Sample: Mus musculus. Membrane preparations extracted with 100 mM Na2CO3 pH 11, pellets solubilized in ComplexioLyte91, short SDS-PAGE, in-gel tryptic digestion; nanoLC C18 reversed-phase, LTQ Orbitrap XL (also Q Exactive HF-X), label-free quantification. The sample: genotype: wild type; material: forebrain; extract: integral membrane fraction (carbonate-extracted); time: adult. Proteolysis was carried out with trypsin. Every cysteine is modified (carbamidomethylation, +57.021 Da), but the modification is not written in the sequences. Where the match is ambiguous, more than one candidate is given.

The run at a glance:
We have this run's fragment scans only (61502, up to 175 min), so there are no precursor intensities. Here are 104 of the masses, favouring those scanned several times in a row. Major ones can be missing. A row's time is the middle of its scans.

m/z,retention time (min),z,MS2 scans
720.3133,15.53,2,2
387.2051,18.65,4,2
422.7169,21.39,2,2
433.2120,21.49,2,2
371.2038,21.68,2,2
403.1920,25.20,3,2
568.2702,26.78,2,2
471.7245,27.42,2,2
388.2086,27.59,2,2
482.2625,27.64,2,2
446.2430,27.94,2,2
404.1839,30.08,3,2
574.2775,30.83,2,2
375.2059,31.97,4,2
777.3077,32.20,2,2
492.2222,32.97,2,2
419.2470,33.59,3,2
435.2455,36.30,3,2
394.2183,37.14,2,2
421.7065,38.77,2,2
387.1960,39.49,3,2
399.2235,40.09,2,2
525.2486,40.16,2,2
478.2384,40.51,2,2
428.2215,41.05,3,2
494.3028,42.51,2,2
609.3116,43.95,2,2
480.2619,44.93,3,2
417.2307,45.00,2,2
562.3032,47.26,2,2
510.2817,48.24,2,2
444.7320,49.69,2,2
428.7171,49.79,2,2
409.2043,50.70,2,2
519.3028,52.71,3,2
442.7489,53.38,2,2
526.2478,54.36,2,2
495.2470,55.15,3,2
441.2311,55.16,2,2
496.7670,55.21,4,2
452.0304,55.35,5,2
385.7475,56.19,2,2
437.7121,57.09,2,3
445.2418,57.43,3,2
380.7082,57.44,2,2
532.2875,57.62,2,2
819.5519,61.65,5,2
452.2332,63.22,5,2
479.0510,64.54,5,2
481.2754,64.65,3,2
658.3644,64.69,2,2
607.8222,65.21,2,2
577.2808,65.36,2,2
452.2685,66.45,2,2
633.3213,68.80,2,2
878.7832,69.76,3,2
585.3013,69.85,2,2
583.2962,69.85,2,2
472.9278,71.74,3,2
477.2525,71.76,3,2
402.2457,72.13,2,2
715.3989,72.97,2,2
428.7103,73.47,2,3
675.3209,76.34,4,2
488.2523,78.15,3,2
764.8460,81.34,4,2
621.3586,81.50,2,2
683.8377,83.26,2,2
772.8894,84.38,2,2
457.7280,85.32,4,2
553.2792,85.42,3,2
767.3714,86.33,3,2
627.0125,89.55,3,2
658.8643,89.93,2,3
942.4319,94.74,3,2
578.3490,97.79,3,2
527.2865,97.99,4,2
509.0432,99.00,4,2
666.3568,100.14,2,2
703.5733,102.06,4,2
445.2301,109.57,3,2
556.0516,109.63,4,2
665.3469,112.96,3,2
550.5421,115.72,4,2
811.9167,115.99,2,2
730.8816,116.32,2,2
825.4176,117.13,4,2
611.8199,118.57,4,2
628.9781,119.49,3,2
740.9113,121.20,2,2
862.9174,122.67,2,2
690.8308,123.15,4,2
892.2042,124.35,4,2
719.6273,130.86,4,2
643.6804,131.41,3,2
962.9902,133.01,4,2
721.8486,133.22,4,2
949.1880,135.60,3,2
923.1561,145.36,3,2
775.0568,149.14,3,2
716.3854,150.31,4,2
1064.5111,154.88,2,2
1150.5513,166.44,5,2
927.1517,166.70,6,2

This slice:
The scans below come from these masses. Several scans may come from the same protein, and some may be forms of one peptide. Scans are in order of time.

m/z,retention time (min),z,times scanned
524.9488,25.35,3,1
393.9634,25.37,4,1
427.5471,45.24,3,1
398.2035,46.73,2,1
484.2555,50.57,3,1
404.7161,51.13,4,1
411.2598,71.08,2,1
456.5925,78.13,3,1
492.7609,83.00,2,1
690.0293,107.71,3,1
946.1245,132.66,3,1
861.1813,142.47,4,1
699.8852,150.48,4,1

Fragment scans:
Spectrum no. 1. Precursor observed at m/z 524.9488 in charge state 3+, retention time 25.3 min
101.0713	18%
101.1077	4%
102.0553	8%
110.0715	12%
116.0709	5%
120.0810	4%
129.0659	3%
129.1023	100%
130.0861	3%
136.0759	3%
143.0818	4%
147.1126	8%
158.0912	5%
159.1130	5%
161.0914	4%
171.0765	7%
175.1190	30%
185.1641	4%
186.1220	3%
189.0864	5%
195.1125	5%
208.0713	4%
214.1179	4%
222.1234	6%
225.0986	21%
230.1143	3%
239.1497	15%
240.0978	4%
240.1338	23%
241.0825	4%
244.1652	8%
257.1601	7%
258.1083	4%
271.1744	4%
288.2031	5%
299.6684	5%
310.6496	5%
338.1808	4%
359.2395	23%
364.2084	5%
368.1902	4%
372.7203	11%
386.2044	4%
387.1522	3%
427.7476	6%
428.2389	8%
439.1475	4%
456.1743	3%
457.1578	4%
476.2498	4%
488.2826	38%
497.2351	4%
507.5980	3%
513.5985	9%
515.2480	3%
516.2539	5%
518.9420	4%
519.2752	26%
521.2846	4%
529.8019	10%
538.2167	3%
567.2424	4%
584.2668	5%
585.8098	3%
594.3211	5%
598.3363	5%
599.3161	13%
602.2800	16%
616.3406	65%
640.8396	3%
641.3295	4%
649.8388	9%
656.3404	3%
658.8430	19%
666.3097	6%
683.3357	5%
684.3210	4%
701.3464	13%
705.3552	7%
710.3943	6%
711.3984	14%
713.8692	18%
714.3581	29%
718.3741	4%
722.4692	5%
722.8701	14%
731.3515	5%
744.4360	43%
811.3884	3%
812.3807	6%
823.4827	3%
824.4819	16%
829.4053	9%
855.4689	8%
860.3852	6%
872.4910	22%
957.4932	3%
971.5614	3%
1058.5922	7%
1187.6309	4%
Peptide: KQEESVQKQEAIR (confident, 99%)
Marked peaks: 101.0713 -> Q immonium | 101.1077 -> a1 | 102.0553 -> E immonium | 120.0810 -> b2-H2O²⁺ | 158.0912 -> y1-NH3 | 175.1190 -> y1 | 230.1143 -> internal-QE-CO | 239.1497 -> b2-H2O | 240.0978 -> internal-QE-H2O | 240.1338 -> b2-NH3 | 257.1601 -> b2 | 258.1083 -> internal-QE | 271.1744 -> y2-NH3 | 288.2031 -> y2 | 299.6684 -> y5-H2O²⁺ | 359.2395 -> y3 | 364.2084 -> y6-NH3²⁺ | 368.1902 -> b3-H2O | 372.7203 -> y6²⁺ | 386.2044 -> b3 | 387.1522 -> internal-QEE | 427.7476 -> y7-H2O²⁺ | 428.2389 -> y7-NH3²⁺ | 488.2826 -> y4 | 497.2351 -> b4-H2O | 515.2480 -> b4 | 518.9420 -> prec-H2O³⁺ | 519.2752 -> prec-NH3³⁺ | 521.2846 -> y9-NH3²⁺ | 529.8019 -> y9²⁺ | 584.2668 -> b5-H2O | 585.8098 -> y10-NH3²⁺ | 594.3211 -> y10²⁺ | 598.3363 -> y5-H2O | 599.3161 -> y5-NH3 | 602.2800 -> b5 | 616.3406 -> y5 | 649.8388 -> y11-H2O²⁺ | 658.8430 -> y11²⁺ | 683.3357 -> b6-H2O | 684.3210 -> b6-NH3 | 701.3464 -> b6 | 713.8692 -> y12-H2O²⁺ | 714.3581 -> y12-NH3²⁺ | 722.8701 -> y12²⁺ | 744.4360 -> y6 | 811.3884 -> b7-H2O | 812.3807 -> b7-NH3 | 829.4053 -> b7 | 855.4689 -> y7-NH3 | 872.4910 -> y7 | 957.4932 -> b8 | 971.5614 -> y8 | 1058.5922 -> y9 | 1187.6309 -> y10

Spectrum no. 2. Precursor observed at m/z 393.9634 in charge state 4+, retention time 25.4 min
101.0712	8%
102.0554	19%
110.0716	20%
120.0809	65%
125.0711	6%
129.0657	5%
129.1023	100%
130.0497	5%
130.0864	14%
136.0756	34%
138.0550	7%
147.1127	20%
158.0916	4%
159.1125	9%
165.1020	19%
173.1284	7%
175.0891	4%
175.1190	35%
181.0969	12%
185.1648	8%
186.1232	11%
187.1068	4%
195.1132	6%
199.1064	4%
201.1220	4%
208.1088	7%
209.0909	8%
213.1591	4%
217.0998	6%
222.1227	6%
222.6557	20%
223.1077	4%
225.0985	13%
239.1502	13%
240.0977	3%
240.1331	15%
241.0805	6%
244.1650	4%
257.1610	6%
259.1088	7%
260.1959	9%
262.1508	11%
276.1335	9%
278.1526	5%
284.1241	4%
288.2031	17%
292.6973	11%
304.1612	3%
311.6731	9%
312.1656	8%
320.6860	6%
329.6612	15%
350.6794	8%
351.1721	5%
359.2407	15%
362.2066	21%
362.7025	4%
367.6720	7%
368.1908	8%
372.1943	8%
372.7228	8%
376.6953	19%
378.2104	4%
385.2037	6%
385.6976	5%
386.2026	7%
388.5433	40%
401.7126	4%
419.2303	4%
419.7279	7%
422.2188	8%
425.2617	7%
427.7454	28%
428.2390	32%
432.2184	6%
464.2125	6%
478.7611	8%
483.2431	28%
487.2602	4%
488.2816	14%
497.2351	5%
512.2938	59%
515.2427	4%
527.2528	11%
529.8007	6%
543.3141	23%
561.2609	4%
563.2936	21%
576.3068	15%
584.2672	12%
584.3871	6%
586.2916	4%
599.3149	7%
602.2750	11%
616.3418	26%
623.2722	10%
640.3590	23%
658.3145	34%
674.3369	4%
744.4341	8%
Same neutral mass as scan 1, in a different charge state and at about the same time. Shared peaks include that scan's y1, y2, y3, y4, y5, y6, y6²⁺ and y9²⁺.
Peptide: KQEESVQKQEAIR (confident, 99%)
Marked peaks: 101.0712 -> Q immonium | 102.0554 -> E immonium | 120.0809 -> b2-H2O²⁺ | 158.0916 -> y1-NH3 | 175.1190 -> y1 | 239.1502 -> b2-H2O | 240.1331 -> b2-NH3 | 257.1610 -> b2 | 288.2031 -> y2 | 351.1721 -> b6²⁺ | 359.2407 -> y3 | 368.1908 -> b3-H2O | 372.7228 -> y6²⁺ | 386.2026 -> b3 | 427.7454 -> y7-H2O²⁺ | 428.2390 -> y7-NH3²⁺ | 488.2816 -> y4 | 497.2351 -> b4-H2O | 515.2427 -> b4 | 529.8007 -> y9²⁺ | 584.2672 -> b5-H2O | 599.3149 -> y5-NH3 | 602.2750 -> b5 | 616.3418 -> y5 | 744.4341 -> y6

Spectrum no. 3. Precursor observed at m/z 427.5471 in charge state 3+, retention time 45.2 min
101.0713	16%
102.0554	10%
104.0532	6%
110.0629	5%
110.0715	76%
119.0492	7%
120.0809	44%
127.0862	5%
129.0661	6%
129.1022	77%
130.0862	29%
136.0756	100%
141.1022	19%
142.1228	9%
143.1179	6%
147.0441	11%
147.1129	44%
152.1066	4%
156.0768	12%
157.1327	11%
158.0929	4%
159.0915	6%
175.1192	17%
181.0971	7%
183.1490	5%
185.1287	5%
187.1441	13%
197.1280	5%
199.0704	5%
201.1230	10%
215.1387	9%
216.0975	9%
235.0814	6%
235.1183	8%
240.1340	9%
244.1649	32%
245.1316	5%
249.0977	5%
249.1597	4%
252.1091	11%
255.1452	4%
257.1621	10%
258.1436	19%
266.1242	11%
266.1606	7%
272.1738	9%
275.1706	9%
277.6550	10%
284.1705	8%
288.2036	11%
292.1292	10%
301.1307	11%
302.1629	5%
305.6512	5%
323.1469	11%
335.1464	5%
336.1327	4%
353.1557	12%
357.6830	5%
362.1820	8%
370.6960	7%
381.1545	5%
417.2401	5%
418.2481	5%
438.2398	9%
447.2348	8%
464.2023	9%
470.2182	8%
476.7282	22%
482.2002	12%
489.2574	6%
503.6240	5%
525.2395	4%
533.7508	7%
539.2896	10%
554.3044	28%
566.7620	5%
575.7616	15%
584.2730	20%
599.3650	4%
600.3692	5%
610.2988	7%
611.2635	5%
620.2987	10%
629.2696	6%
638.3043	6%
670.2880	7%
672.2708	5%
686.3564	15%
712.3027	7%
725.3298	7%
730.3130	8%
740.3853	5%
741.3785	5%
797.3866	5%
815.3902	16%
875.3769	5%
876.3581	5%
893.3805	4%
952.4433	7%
Peptide: LTNHEFTYQK (confident, 99%)
Marked peaks: 101.0713 -> Q immonium | 102.0554 -> E immonium | 110.0715 -> H immonium | 120.0809 -> F immonium | 129.1022 -> y1-H2O | 130.0862 -> y1-NH3 | 136.0756 -> Y immonium | 147.1129 -> y1 | 187.1441 -> a2 | 197.1280 -> b2-H2O | 215.1387 -> b2 | 216.0975 -> internal-TN | 252.1091 -> internal-NH | 257.1621 -> y2-H2O | 258.1436 -> y2-NH3 | 275.1706 -> y2 | 292.1292 -> internal-YQ | 335.1464 -> internal-TNH-H2O | 353.1557 -> internal-TNH | 438.2398 -> y3 | 476.7282 -> y7²⁺ | 482.2002 -> internal-TNHE | 525.2395 -> y8-NH3²⁺ | 533.7508 -> y8²⁺ | 539.2896 -> y4 | 575.7616 -> y9-NH3²⁺ | 584.2730 -> y9²⁺ | 686.3564 -> y5 | 725.3298 -> b6-NH3 | 797.3866 -> y6-H2O | 815.3902 -> y6 | 952.4433 -> y7
Looks chimeric with: HQGFSDYYHK, charge 3, m/z 427.86; its peaks: 266.1242 -> b2 | 284.1705 -> y2 | 323.1469 -> b3 | 447.2348 -> y3 | 610.2988 -> y4 | 672.2708 -> b6

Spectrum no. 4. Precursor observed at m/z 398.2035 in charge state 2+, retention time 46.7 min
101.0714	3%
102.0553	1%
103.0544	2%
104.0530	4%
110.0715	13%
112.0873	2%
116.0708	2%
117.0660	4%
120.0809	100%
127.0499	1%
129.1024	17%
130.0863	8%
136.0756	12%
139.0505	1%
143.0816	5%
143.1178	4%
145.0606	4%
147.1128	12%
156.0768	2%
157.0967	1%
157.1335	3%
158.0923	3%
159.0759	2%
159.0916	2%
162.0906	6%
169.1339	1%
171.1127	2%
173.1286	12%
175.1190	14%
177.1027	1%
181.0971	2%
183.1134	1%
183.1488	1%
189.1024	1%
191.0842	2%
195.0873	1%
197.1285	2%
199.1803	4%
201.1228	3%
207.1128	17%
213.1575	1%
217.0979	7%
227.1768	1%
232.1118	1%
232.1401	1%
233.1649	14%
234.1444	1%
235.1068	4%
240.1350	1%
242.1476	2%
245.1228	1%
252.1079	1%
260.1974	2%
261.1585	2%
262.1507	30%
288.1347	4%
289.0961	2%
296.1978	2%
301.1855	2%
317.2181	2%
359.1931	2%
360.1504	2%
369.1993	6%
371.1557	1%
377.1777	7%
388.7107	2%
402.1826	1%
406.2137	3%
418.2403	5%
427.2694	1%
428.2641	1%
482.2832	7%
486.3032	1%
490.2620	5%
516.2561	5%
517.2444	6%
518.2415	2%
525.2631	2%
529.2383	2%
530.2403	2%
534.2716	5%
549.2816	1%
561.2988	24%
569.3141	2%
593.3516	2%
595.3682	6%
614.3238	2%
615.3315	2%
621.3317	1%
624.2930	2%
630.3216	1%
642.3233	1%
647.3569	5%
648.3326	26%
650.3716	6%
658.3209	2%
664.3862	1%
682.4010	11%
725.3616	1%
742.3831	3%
Peptide: FSALDSR (confident, 99%)
Marked peaks: 112.0873 -> R-NH3 immonium | 120.0809 -> F immonium | 158.0923 -> y1-NH3 | 159.0759 -> internal-SA | 175.1190 -> y1 | 207.1128 -> a2 | 217.0979 -> b2-H2O | 235.1068 -> b2 | 245.1228 -> y2-NH3 | 262.1507 -> y2 | 288.1347 -> b3-H2O | 360.1504 -> y3-NH3 | 377.1777 -> y3 | 490.2620 -> y4 | 561.2988 -> y5 | 630.3216 -> y6-H2O | 648.3326 -> y6

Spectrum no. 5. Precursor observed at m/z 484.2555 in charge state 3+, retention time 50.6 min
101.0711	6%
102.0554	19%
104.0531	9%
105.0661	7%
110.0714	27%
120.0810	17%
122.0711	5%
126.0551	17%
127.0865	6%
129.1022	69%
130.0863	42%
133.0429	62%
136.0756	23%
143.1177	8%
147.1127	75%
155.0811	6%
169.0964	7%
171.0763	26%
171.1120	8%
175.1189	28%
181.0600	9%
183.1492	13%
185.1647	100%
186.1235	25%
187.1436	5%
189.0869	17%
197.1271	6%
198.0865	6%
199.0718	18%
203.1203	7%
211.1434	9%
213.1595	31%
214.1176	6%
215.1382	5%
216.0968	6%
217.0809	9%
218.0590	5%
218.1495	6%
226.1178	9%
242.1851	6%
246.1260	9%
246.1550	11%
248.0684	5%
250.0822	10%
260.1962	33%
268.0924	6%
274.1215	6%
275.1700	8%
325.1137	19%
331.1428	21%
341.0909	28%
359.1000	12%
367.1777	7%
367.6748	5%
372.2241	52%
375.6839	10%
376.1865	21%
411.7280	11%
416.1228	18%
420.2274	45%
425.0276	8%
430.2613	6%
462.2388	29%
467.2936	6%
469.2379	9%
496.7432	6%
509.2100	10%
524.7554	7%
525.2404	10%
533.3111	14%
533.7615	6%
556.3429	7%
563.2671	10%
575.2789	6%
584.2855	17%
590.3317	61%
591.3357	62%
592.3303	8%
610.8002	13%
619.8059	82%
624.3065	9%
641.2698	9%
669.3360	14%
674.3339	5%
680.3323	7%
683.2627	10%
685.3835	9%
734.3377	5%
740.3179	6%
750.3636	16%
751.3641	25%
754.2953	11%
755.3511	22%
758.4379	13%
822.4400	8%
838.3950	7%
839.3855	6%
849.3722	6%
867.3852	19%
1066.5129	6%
Peptide: IVATEDHEALPGAK (confident, 99%)
Marked peaks: 102.0554 -> E immonium | 110.0714 -> H immonium | 129.1022 -> y1-H2O | 130.0863 -> y1-NH3 | 147.1127 -> y1 | 185.1647 -> a2 | 213.1595 -> b2 | 218.1495 -> y2 | 226.1178 -> internal-PGA | 275.1700 -> y3 | 372.2241 -> y4 | 411.7280 -> y8²⁺ | 469.2379 -> y9²⁺ | 524.7554 -> y10-H2O²⁺ | 533.7615 -> y10²⁺ | 556.3429 -> y6 | 575.2789 -> y11-H2O²⁺ | 584.2855 -> y11²⁺ | 610.8002 -> y12-H2O²⁺ | 619.8059 -> y12²⁺ | 669.3360 -> y13²⁺ | 685.3835 -> y7 | 822.4400 -> y8 | 1066.5129 -> y10
Looks chimeric with: ESCGLCLK, charge 2, m/z 483.72; its peaks: 217.0809 -> b2 | 260.1962 -> y2 | 420.2274 -> y3 | 533.3111 -> y4 | 590.3317 -> y5 | 750.3636 -> y6

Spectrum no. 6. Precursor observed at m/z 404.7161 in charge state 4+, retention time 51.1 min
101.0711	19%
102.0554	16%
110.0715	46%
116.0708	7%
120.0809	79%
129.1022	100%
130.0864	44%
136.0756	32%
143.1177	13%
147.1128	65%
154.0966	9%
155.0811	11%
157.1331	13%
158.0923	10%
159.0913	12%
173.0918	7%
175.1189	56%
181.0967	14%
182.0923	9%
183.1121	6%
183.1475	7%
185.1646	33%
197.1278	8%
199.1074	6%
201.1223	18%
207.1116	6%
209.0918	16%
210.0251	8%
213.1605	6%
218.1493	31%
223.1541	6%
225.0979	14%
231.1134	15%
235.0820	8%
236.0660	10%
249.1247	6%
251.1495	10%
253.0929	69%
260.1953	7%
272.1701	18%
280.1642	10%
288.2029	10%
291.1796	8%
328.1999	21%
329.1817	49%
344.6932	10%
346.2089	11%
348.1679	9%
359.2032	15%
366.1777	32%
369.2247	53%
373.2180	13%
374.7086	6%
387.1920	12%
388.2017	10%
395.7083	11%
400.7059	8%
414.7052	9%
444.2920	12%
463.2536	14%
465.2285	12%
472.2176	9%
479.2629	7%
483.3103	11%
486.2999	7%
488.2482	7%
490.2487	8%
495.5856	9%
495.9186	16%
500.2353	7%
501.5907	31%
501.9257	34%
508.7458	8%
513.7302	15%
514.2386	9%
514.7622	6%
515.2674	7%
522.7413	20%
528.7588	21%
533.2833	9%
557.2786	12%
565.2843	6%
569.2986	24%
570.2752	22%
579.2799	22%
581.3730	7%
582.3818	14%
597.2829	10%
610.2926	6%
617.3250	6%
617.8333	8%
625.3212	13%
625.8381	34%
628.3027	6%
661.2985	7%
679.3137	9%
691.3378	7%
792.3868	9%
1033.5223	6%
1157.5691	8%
Peptide: IDHIYREETLQAK (confident, 99%)
Marked peaks: 101.0711 -> Q immonium | 102.0554 -> E immonium | 110.0715 -> H immonium | 129.1022 -> y1-H2O | 130.0864 -> y1-NH3 | 136.0756 -> Y immonium | 147.1128 -> y1 | 201.1223 -> a2 | 218.1493 -> y2 | 328.1999 -> y3-H2O | 329.1817 -> y3-NH3 | 346.2089 -> y3 | 348.1679 -> b3-H2O | 366.1777 -> b3 | 400.7059 -> y7-H2O²⁺ | 463.2536 -> y11³⁺ | 479.2629 -> b4 | 501.5907 -> y12³⁺ | 501.9257 -> y12³⁺ M+1 | 528.7588 -> b8²⁺ | 569.2986 -> y9²⁺ | 570.2752 -> b9-H2O²⁺ | 579.2799 -> b9²⁺ | 617.3250 -> y10-NH3²⁺ | 625.8381 -> y10²⁺ | 691.3378 -> b11-NH3²⁺ | 1157.5691 -> b9

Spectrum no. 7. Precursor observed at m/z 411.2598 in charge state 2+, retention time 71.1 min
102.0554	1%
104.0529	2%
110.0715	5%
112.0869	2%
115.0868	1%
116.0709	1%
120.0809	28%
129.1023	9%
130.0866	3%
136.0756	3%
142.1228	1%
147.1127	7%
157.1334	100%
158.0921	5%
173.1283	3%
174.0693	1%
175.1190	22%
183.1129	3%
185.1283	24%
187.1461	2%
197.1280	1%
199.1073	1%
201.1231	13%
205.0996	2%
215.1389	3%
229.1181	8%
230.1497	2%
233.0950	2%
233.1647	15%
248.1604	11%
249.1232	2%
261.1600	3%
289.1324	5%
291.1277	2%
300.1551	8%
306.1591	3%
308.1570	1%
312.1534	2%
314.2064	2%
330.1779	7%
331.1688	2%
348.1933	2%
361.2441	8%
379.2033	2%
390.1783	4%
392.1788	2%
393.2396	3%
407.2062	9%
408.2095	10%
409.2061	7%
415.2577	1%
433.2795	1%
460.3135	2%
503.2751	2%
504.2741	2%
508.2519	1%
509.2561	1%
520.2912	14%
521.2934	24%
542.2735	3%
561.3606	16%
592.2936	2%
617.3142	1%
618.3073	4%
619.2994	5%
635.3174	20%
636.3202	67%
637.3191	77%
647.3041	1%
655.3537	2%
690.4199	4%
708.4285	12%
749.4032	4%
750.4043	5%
Peptide: IFTVITK (confident, 99%)
Marked peaks: 120.0809 -> F immonium | 129.1023 -> y1-H2O | 130.0866 -> y1-NH3 | 147.1127 -> y1 | 230.1497 -> y2-H2O | 233.1647 -> a2 | 248.1604 -> y2 | 261.1600 -> b2 | 361.2441 -> y3 | 460.3135 -> y4 | 561.3606 -> y5 | 690.4199 -> y6-H2O | 708.4285 -> y6

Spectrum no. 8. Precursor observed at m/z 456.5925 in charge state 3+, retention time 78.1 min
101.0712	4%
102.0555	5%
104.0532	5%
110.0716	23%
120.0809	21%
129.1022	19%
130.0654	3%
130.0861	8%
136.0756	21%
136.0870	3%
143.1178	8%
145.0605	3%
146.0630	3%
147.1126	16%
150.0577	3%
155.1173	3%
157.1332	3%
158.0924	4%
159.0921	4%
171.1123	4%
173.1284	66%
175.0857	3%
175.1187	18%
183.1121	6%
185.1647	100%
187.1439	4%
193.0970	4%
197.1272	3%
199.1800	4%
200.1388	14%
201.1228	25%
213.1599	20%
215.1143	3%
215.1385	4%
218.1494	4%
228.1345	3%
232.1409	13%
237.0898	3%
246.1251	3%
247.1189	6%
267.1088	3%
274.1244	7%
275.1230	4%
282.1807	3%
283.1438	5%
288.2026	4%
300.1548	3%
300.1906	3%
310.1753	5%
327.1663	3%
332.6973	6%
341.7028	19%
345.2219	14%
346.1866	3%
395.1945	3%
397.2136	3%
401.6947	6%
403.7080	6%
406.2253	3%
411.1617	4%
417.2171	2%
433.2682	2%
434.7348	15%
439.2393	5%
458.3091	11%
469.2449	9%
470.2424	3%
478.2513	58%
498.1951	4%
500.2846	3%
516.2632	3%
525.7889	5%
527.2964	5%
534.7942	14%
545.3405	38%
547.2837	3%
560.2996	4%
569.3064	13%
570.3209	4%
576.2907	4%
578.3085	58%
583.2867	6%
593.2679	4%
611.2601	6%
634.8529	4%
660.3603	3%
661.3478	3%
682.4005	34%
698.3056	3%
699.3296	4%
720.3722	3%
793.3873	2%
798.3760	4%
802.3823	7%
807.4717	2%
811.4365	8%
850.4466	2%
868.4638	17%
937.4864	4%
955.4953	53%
Peptide: VISLSGEHSIIGR (confident, 99%)
Marked peaks: 102.0555 -> E immonium | 110.0716 -> H immonium | 143.1178 -> internal-IG-CO | 145.0605 -> internal-SG | 158.0924 -> y1-NH3 | 171.1123 -> internal-IG | 173.1284 -> internal-IS-CO | 175.1187 -> y1 | 183.1121 -> internal-IS-H2O | 185.1647 -> a2 | 201.1228 -> internal-IS | 213.1599 -> b2 | 215.1143 -> y2-NH3 | 232.1409 -> y2 | 267.1088 -> internal-EH | 282.1807 -> b3-H2O | 300.1906 -> b3 | 332.6973 -> y6-H2O²⁺ | 341.7028 -> y6²⁺ | 345.2219 -> y3 | 406.2253 -> y7²⁺ | 411.1617 -> internal-SGEH | 434.7348 -> y8²⁺ | 458.3091 -> y4 | 469.2449 -> y9-H2O²⁺ | 478.2513 -> y9²⁺ | 525.7889 -> y10-H2O²⁺ | 534.7942 -> y10²⁺ | 545.3405 -> y5 | 569.3064 -> y11-H2O²⁺ | 578.3085 -> y11²⁺ | 634.8529 -> y12²⁺ | 682.4005 -> y6 | 811.4365 -> y7 | 850.4466 -> y8-H2O | 868.4638 -> y8 | 937.4864 -> y9-H2O | 955.4953 -> y9

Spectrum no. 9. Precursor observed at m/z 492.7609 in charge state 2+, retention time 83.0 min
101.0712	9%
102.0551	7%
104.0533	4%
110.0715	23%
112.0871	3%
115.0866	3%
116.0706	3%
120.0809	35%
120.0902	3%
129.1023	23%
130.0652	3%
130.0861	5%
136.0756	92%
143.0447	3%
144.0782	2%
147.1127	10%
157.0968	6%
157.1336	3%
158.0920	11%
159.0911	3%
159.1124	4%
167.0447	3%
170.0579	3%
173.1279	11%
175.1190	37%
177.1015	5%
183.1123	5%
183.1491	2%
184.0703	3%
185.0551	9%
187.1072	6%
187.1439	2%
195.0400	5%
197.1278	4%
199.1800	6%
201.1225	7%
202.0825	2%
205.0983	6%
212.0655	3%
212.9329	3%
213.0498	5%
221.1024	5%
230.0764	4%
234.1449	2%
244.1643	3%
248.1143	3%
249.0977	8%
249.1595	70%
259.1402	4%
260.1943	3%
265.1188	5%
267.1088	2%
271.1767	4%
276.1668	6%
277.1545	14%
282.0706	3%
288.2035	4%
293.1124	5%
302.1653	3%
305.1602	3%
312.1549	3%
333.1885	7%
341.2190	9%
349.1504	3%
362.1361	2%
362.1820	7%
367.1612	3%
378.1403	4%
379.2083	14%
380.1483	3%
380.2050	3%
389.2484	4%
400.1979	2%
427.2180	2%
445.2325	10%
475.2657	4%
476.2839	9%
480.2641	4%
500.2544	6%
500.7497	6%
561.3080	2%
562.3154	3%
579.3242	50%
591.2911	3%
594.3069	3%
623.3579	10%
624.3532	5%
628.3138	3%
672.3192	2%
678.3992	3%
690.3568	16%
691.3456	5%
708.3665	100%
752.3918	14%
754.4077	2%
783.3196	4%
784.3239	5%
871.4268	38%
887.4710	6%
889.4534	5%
Peptide: LYESLGFR (confident, 99%)
Marked peaks: 102.0551 -> E immonium | 112.0871 -> R-NH3 immonium | 120.0809 -> F immonium | 136.0756 -> Y immonium | 158.0920 -> y1-NH3 | 173.1279 -> internal-SL-CO | 175.1190 -> y1 | 177.1015 -> internal-GF-CO | 183.1123 -> internal-SL-H2O | 201.1225 -> internal-SL | 205.0983 -> internal-GF | 249.1595 -> a2 | 259.1402 -> b2-H2O | 265.1188 -> internal-YE-CO | 277.1545 -> b2 | 293.1124 -> internal-YE | 305.1602 -> y2-NH3 | 362.1820 -> y3-NH3 | 379.2083 -> y3 | 427.2180 -> y7-H2O²⁺ | 475.2657 -> y4-NH3 | 561.3080 -> y5-H2O | 579.3242 -> y5 | 690.3568 -> y6-H2O | 691.3456 -> y6-NH3 | 708.3665 -> y6 | 871.4268 -> y7

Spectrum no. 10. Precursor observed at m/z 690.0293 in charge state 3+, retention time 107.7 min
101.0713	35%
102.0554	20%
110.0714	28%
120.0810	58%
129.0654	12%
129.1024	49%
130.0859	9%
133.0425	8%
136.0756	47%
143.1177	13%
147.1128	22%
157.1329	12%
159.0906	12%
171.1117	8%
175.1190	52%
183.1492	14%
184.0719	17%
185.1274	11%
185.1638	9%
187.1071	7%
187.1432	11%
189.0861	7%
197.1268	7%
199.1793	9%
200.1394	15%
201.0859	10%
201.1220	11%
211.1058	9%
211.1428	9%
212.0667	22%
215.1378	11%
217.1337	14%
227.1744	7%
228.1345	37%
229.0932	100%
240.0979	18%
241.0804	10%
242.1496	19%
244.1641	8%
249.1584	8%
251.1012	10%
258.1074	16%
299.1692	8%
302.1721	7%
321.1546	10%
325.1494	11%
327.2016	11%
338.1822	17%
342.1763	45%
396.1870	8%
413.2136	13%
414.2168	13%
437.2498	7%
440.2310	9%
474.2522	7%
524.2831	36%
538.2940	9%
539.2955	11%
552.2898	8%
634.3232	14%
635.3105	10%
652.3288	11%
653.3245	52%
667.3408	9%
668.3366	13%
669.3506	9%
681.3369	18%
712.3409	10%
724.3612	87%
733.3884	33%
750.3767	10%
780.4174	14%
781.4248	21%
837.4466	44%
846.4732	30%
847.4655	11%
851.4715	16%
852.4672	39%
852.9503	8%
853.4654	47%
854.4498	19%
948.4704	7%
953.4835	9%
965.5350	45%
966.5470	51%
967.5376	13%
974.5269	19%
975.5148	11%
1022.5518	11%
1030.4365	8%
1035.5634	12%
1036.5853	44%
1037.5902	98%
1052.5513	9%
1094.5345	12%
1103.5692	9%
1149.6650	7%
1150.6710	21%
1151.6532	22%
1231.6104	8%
Peptide: KYVQDVLQEQLAESVYR (confident, 99%)
Marked peaks: 101.0713 -> Q immonium | 102.0554 -> E immonium | 136.0756 -> Y immonium | 175.1190 -> y1 | 321.1546 -> y2-NH3 | 338.1822 -> y2 | 437.2498 -> y3 | 474.2522 -> y8-H2O²⁺ | 524.2831 -> y4 | 552.2898 -> b9²⁺ | 634.3232 -> b5 | 635.3105 -> y5-H2O | 653.3245 -> y5 | 724.3612 -> y6 | 733.3884 -> b6 | 837.4466 -> y7 | 846.4732 -> b7 | 948.4704 -> y8-NH3 | 974.5269 -> b8 | 1094.5345 -> y9 | 1103.5692 -> b9
Looks chimeric with: NNIALALEVTYR, charge 2, m/z 688.88; its peaks: 229.0932 -> b2 | 342.1763 -> b3 | 413.2136 -> b4 | 538.2940 -> y4 | 667.3408 -> y5

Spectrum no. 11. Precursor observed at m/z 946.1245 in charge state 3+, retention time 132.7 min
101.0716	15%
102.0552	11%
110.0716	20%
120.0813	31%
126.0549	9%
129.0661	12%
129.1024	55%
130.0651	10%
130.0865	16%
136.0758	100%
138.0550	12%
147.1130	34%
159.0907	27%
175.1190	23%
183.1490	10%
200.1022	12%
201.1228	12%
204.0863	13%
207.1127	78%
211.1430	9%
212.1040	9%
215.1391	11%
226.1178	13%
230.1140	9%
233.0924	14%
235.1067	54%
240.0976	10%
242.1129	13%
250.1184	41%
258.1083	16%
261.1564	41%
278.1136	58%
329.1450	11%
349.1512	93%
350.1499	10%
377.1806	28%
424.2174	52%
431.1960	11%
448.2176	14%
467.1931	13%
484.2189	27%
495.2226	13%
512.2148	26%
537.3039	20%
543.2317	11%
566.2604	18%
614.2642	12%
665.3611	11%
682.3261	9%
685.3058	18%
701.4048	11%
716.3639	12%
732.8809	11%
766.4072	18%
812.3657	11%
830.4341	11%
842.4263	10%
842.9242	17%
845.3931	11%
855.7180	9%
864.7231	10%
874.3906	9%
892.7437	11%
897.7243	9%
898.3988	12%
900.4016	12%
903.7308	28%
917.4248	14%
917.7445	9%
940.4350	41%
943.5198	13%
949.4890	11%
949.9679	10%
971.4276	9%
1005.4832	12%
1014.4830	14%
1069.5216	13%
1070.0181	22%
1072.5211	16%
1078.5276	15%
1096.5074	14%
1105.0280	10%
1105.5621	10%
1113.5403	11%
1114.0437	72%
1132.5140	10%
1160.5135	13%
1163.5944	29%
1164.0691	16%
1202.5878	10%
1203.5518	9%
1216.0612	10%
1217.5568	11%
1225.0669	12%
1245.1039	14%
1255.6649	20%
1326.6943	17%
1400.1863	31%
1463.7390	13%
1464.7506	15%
Peptide: AYNYVAQEVDGYHAFQTLTQIYNK (confident, 99%)
Marked peaks: 101.0716 -> Q immonium | 102.0552 -> E immonium | 110.0716 -> H immonium | 120.0813 -> F immonium | 129.1024 -> y1-H2O | 130.0865 -> y1-NH3 | 136.0758 -> Y immonium | 147.1130 -> y1 | 207.1127 -> a2 | 235.1067 -> b2 | 261.1564 -> y2 | 329.1450 -> internal-AQE | 349.1512 -> b3 | 377.1806 -> internal-NYV | 424.2174 -> y3 | 448.2176 -> internal-NYVA | 484.2189 -> a4 | 512.2148 -> b4 | 537.3039 -> y4 | 665.3611 -> y5 | 682.3261 -> b6 | 766.4072 -> y6 | 842.4263 -> y14²⁺ | 842.9242 -> y14²⁺ M+1 | 940.4350 -> prec-NH3³⁺ | 949.4890 -> y16²⁺ | 1005.4832 -> y17-NH3²⁺ | 1069.5216 -> y18-NH3²⁺ | 1070.0181 -> y18-NH3²⁺ M+1 | 1105.0280 -> y19-NH3²⁺ | 1113.5403 -> y19²⁺ | 1255.6649 -> y10 | 1326.6943 -> y11 | 1463.7390 -> y12 | 1464.7506 -> y12 M+1

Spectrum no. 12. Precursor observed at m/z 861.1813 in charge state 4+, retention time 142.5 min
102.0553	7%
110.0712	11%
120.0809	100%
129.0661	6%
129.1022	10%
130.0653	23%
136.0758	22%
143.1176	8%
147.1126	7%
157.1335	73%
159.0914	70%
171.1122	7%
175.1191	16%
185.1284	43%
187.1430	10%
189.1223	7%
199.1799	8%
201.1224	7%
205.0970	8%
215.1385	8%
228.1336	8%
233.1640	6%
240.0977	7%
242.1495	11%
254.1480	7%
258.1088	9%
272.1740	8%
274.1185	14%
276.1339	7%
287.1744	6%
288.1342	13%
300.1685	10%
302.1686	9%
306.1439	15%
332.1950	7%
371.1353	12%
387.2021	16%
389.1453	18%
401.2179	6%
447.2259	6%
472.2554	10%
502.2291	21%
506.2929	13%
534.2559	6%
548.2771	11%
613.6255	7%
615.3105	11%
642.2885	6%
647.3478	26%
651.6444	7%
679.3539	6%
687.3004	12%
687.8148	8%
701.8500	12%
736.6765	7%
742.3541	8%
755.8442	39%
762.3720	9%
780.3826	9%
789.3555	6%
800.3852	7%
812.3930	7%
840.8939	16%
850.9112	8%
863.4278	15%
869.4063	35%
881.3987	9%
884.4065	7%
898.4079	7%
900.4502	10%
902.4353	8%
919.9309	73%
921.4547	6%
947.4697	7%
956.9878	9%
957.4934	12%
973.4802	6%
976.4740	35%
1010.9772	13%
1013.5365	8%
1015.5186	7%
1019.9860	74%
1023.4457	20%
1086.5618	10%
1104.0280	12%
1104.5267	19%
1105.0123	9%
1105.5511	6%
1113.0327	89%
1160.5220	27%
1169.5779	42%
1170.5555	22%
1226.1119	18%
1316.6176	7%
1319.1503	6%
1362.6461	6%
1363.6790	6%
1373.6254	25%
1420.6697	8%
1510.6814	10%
Peptide: ALFGTIDSWLIWSLTGGIHGGVHCTDVTNASR (confident, 99%)
Marked peaks: 110.0712 -> H immonium | 120.0809 -> F immonium | 143.1176 -> internal-GI-CO | 157.1335 -> a2 | 159.0914 -> W immonium | 171.1122 -> internal-GI | 175.1191 -> y1 | 185.1284 -> b2 | 187.1430 -> internal-TI-CO | 201.1224 -> internal-SL | 205.0970 -> internal-FG | 215.1385 -> internal-TI | 228.1336 -> internal-GGI | 272.1740 -> internal-WL-CO | 274.1185 -> internal-SW | 288.1342 -> internal-FGT-H2O | 300.1685 -> internal-WL | 302.1686 -> internal-SLT | 306.1439 -> internal-FGT | 332.1950 -> b3 | 371.1353 -> internal-DSW-H2O | 387.2021 -> internal-SWL | 389.1453 -> internal-DSW | 447.2259 -> y4 | 472.2554 -> b5-H2O | 502.2291 -> internal-IDSW | 548.2771 -> y5 | 613.6255 -> y18³⁺ | 647.3478 -> y6 | 742.3541 -> y21³⁺ | 755.8442 -> y14²⁺ | 762.3720 -> y7 | 812.3930 -> y15²⁺ | 840.8939 -> y16²⁺ | 863.4278 -> y8 | 869.4063 -> y17²⁺ | 919.9309 -> y18²⁺ | 973.4802 -> b9-H2O | 976.4740 -> y19²⁺ | 1010.9772 -> y20-H2O²⁺ | 1019.9860 -> y20²⁺ | 1023.4457 -> y9 | 1086.5618 -> b10-H2O | 1104.0280 -> y21-H2O²⁺ | 1104.5267 -> y21-NH3²⁺ | 1113.0327 -> y21²⁺ | 1160.5220 -> y10 | 1169.5779 -> y22²⁺ | 1226.1119 -> y23²⁺ | 1316.6176 -> y12 | 1319.1503 -> y24²⁺ | 1362.6461 -> y25²⁺ | 1373.6254 -> y13 | 1510.6814 -> y14

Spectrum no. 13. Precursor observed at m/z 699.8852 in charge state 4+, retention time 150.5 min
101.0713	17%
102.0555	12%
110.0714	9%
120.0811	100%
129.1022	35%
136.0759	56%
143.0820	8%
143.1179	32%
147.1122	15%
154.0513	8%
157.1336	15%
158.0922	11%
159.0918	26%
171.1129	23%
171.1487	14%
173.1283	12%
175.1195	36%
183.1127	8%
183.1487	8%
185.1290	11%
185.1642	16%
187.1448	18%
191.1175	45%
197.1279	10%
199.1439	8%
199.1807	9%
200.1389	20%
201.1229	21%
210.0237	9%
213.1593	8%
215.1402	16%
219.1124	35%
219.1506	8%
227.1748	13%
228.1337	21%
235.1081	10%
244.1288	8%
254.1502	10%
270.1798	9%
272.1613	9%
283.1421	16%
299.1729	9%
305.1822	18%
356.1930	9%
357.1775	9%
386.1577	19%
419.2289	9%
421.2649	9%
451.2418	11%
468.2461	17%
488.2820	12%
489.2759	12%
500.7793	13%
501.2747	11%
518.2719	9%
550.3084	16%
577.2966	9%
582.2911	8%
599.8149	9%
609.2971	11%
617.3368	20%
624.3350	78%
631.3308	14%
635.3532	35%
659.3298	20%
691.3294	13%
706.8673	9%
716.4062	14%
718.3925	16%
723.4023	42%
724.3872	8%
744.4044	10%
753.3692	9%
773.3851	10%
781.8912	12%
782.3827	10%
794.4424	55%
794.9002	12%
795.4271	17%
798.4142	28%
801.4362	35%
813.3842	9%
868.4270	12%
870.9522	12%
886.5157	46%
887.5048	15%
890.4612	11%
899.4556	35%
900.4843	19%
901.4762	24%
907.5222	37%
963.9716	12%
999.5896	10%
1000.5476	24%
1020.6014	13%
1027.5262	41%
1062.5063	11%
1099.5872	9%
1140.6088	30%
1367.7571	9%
Peptide: AFVTDWDKVTATVAGLTLLAVGVYSAK (confident, 99%)
Marked peaks: 120.0811 -> F immonium | 129.1022 -> y1-H2O | 136.0759 -> Y immonium | 147.1122 -> y1 | 159.0918 -> W immonium | 191.1175 -> a2 | 200.1389 -> y2-H2O | 201.1229 -> y2-NH3 | 219.1124 -> b2 | 228.1337 -> internal-VAG | 254.1502 -> internal-VTA-H2O | 272.1613 -> internal-VTA | 305.1822 -> y3 | 419.2289 -> b4 | 468.2461 -> y4 | 582.2911 -> b10²⁺ | 609.2971 -> b11-NH3²⁺ | 624.3350 -> y6 | 659.3298 -> b12-H2O²⁺ | 723.4023 -> y7 | 773.3851 -> b15-NH3²⁺ | 781.8912 -> b15²⁺ | 794.4424 -> y8 | 907.5222 -> y9 | 1020.6014 -> y10 | 1062.5063 -> b9
Looks chimeric with: LPGQYSLAAVVLGLVQSLNR, charge 3, m/z 700.07; its peaks: 175.1195 -> y1 | 489.2759 -> y4 | 617.3368 -> y5 | 716.4062 -> y6 | 901.4762 -> b9 | 999.5896 -> y9 | 1000.5476 -> b10

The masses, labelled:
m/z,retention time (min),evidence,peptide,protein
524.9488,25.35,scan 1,KQEESVQKQEAIR,Atad3a
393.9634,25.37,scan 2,KQEESVQKQEAIR,Atad3a
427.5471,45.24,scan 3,LTNHEFTYQK,Rasa3
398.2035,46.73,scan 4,FSALDSR,Uggt1
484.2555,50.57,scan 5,IVATEDHEALPGAK,Nat8l
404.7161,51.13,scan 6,IDHIYREETLQAK,Nos1
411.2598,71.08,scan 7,IFTVITK,Rasa3
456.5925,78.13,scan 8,VISLSGEHSIIGR,Sod1
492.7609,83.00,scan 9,LYESLGFR,Nat8l
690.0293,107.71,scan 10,KYVQDVLQEQLAESVYR,Nos1
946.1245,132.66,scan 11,AYNYVAQEVDGYHAFQTLTQIYNK,Uggt1
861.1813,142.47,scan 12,ALFGTIDSWLIWSLTGGIHGGVHCTDVTNASR,Gk
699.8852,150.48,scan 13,AFVTDWDKVTATVAGLTLLAVGVYSAK,Atad3a

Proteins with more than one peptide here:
- Scans 1, 2 and 13: 2 peptides of ATPase family AAA domain-containing protein 3A (Atad3a, Q925I1). These scans cover residues 157-169 and 238-264 of its 591 residues.
- Scans 3 and 7: 2 peptides of Ras GTPase-activating protein 3 (Rasa3, Q60790). These scans cover residues 437-443 and 605-614 of its 834 residues.
- Scans 4 and 11: 2 peptides of UDP-glucose:glycoprotein glucosyltransferase 1 (Uggt1, Q6P5E4). These scans cover residues 554-577 and 723-729 of its 1551 residues.
- Scans 5 and 9: 2 peptides of N-acetylaspartate synthetase (Nat8l, Q3UGX3). These scans cover residues 14-27 and 255-262 of its 299 residues.
- Scans 6 and 10: 2 peptides of Nitric oxide synthase 1 (Nos1, Q9Z0J4). These scans cover residues 1288-1300 and 1321-1337 of its 1429 residues.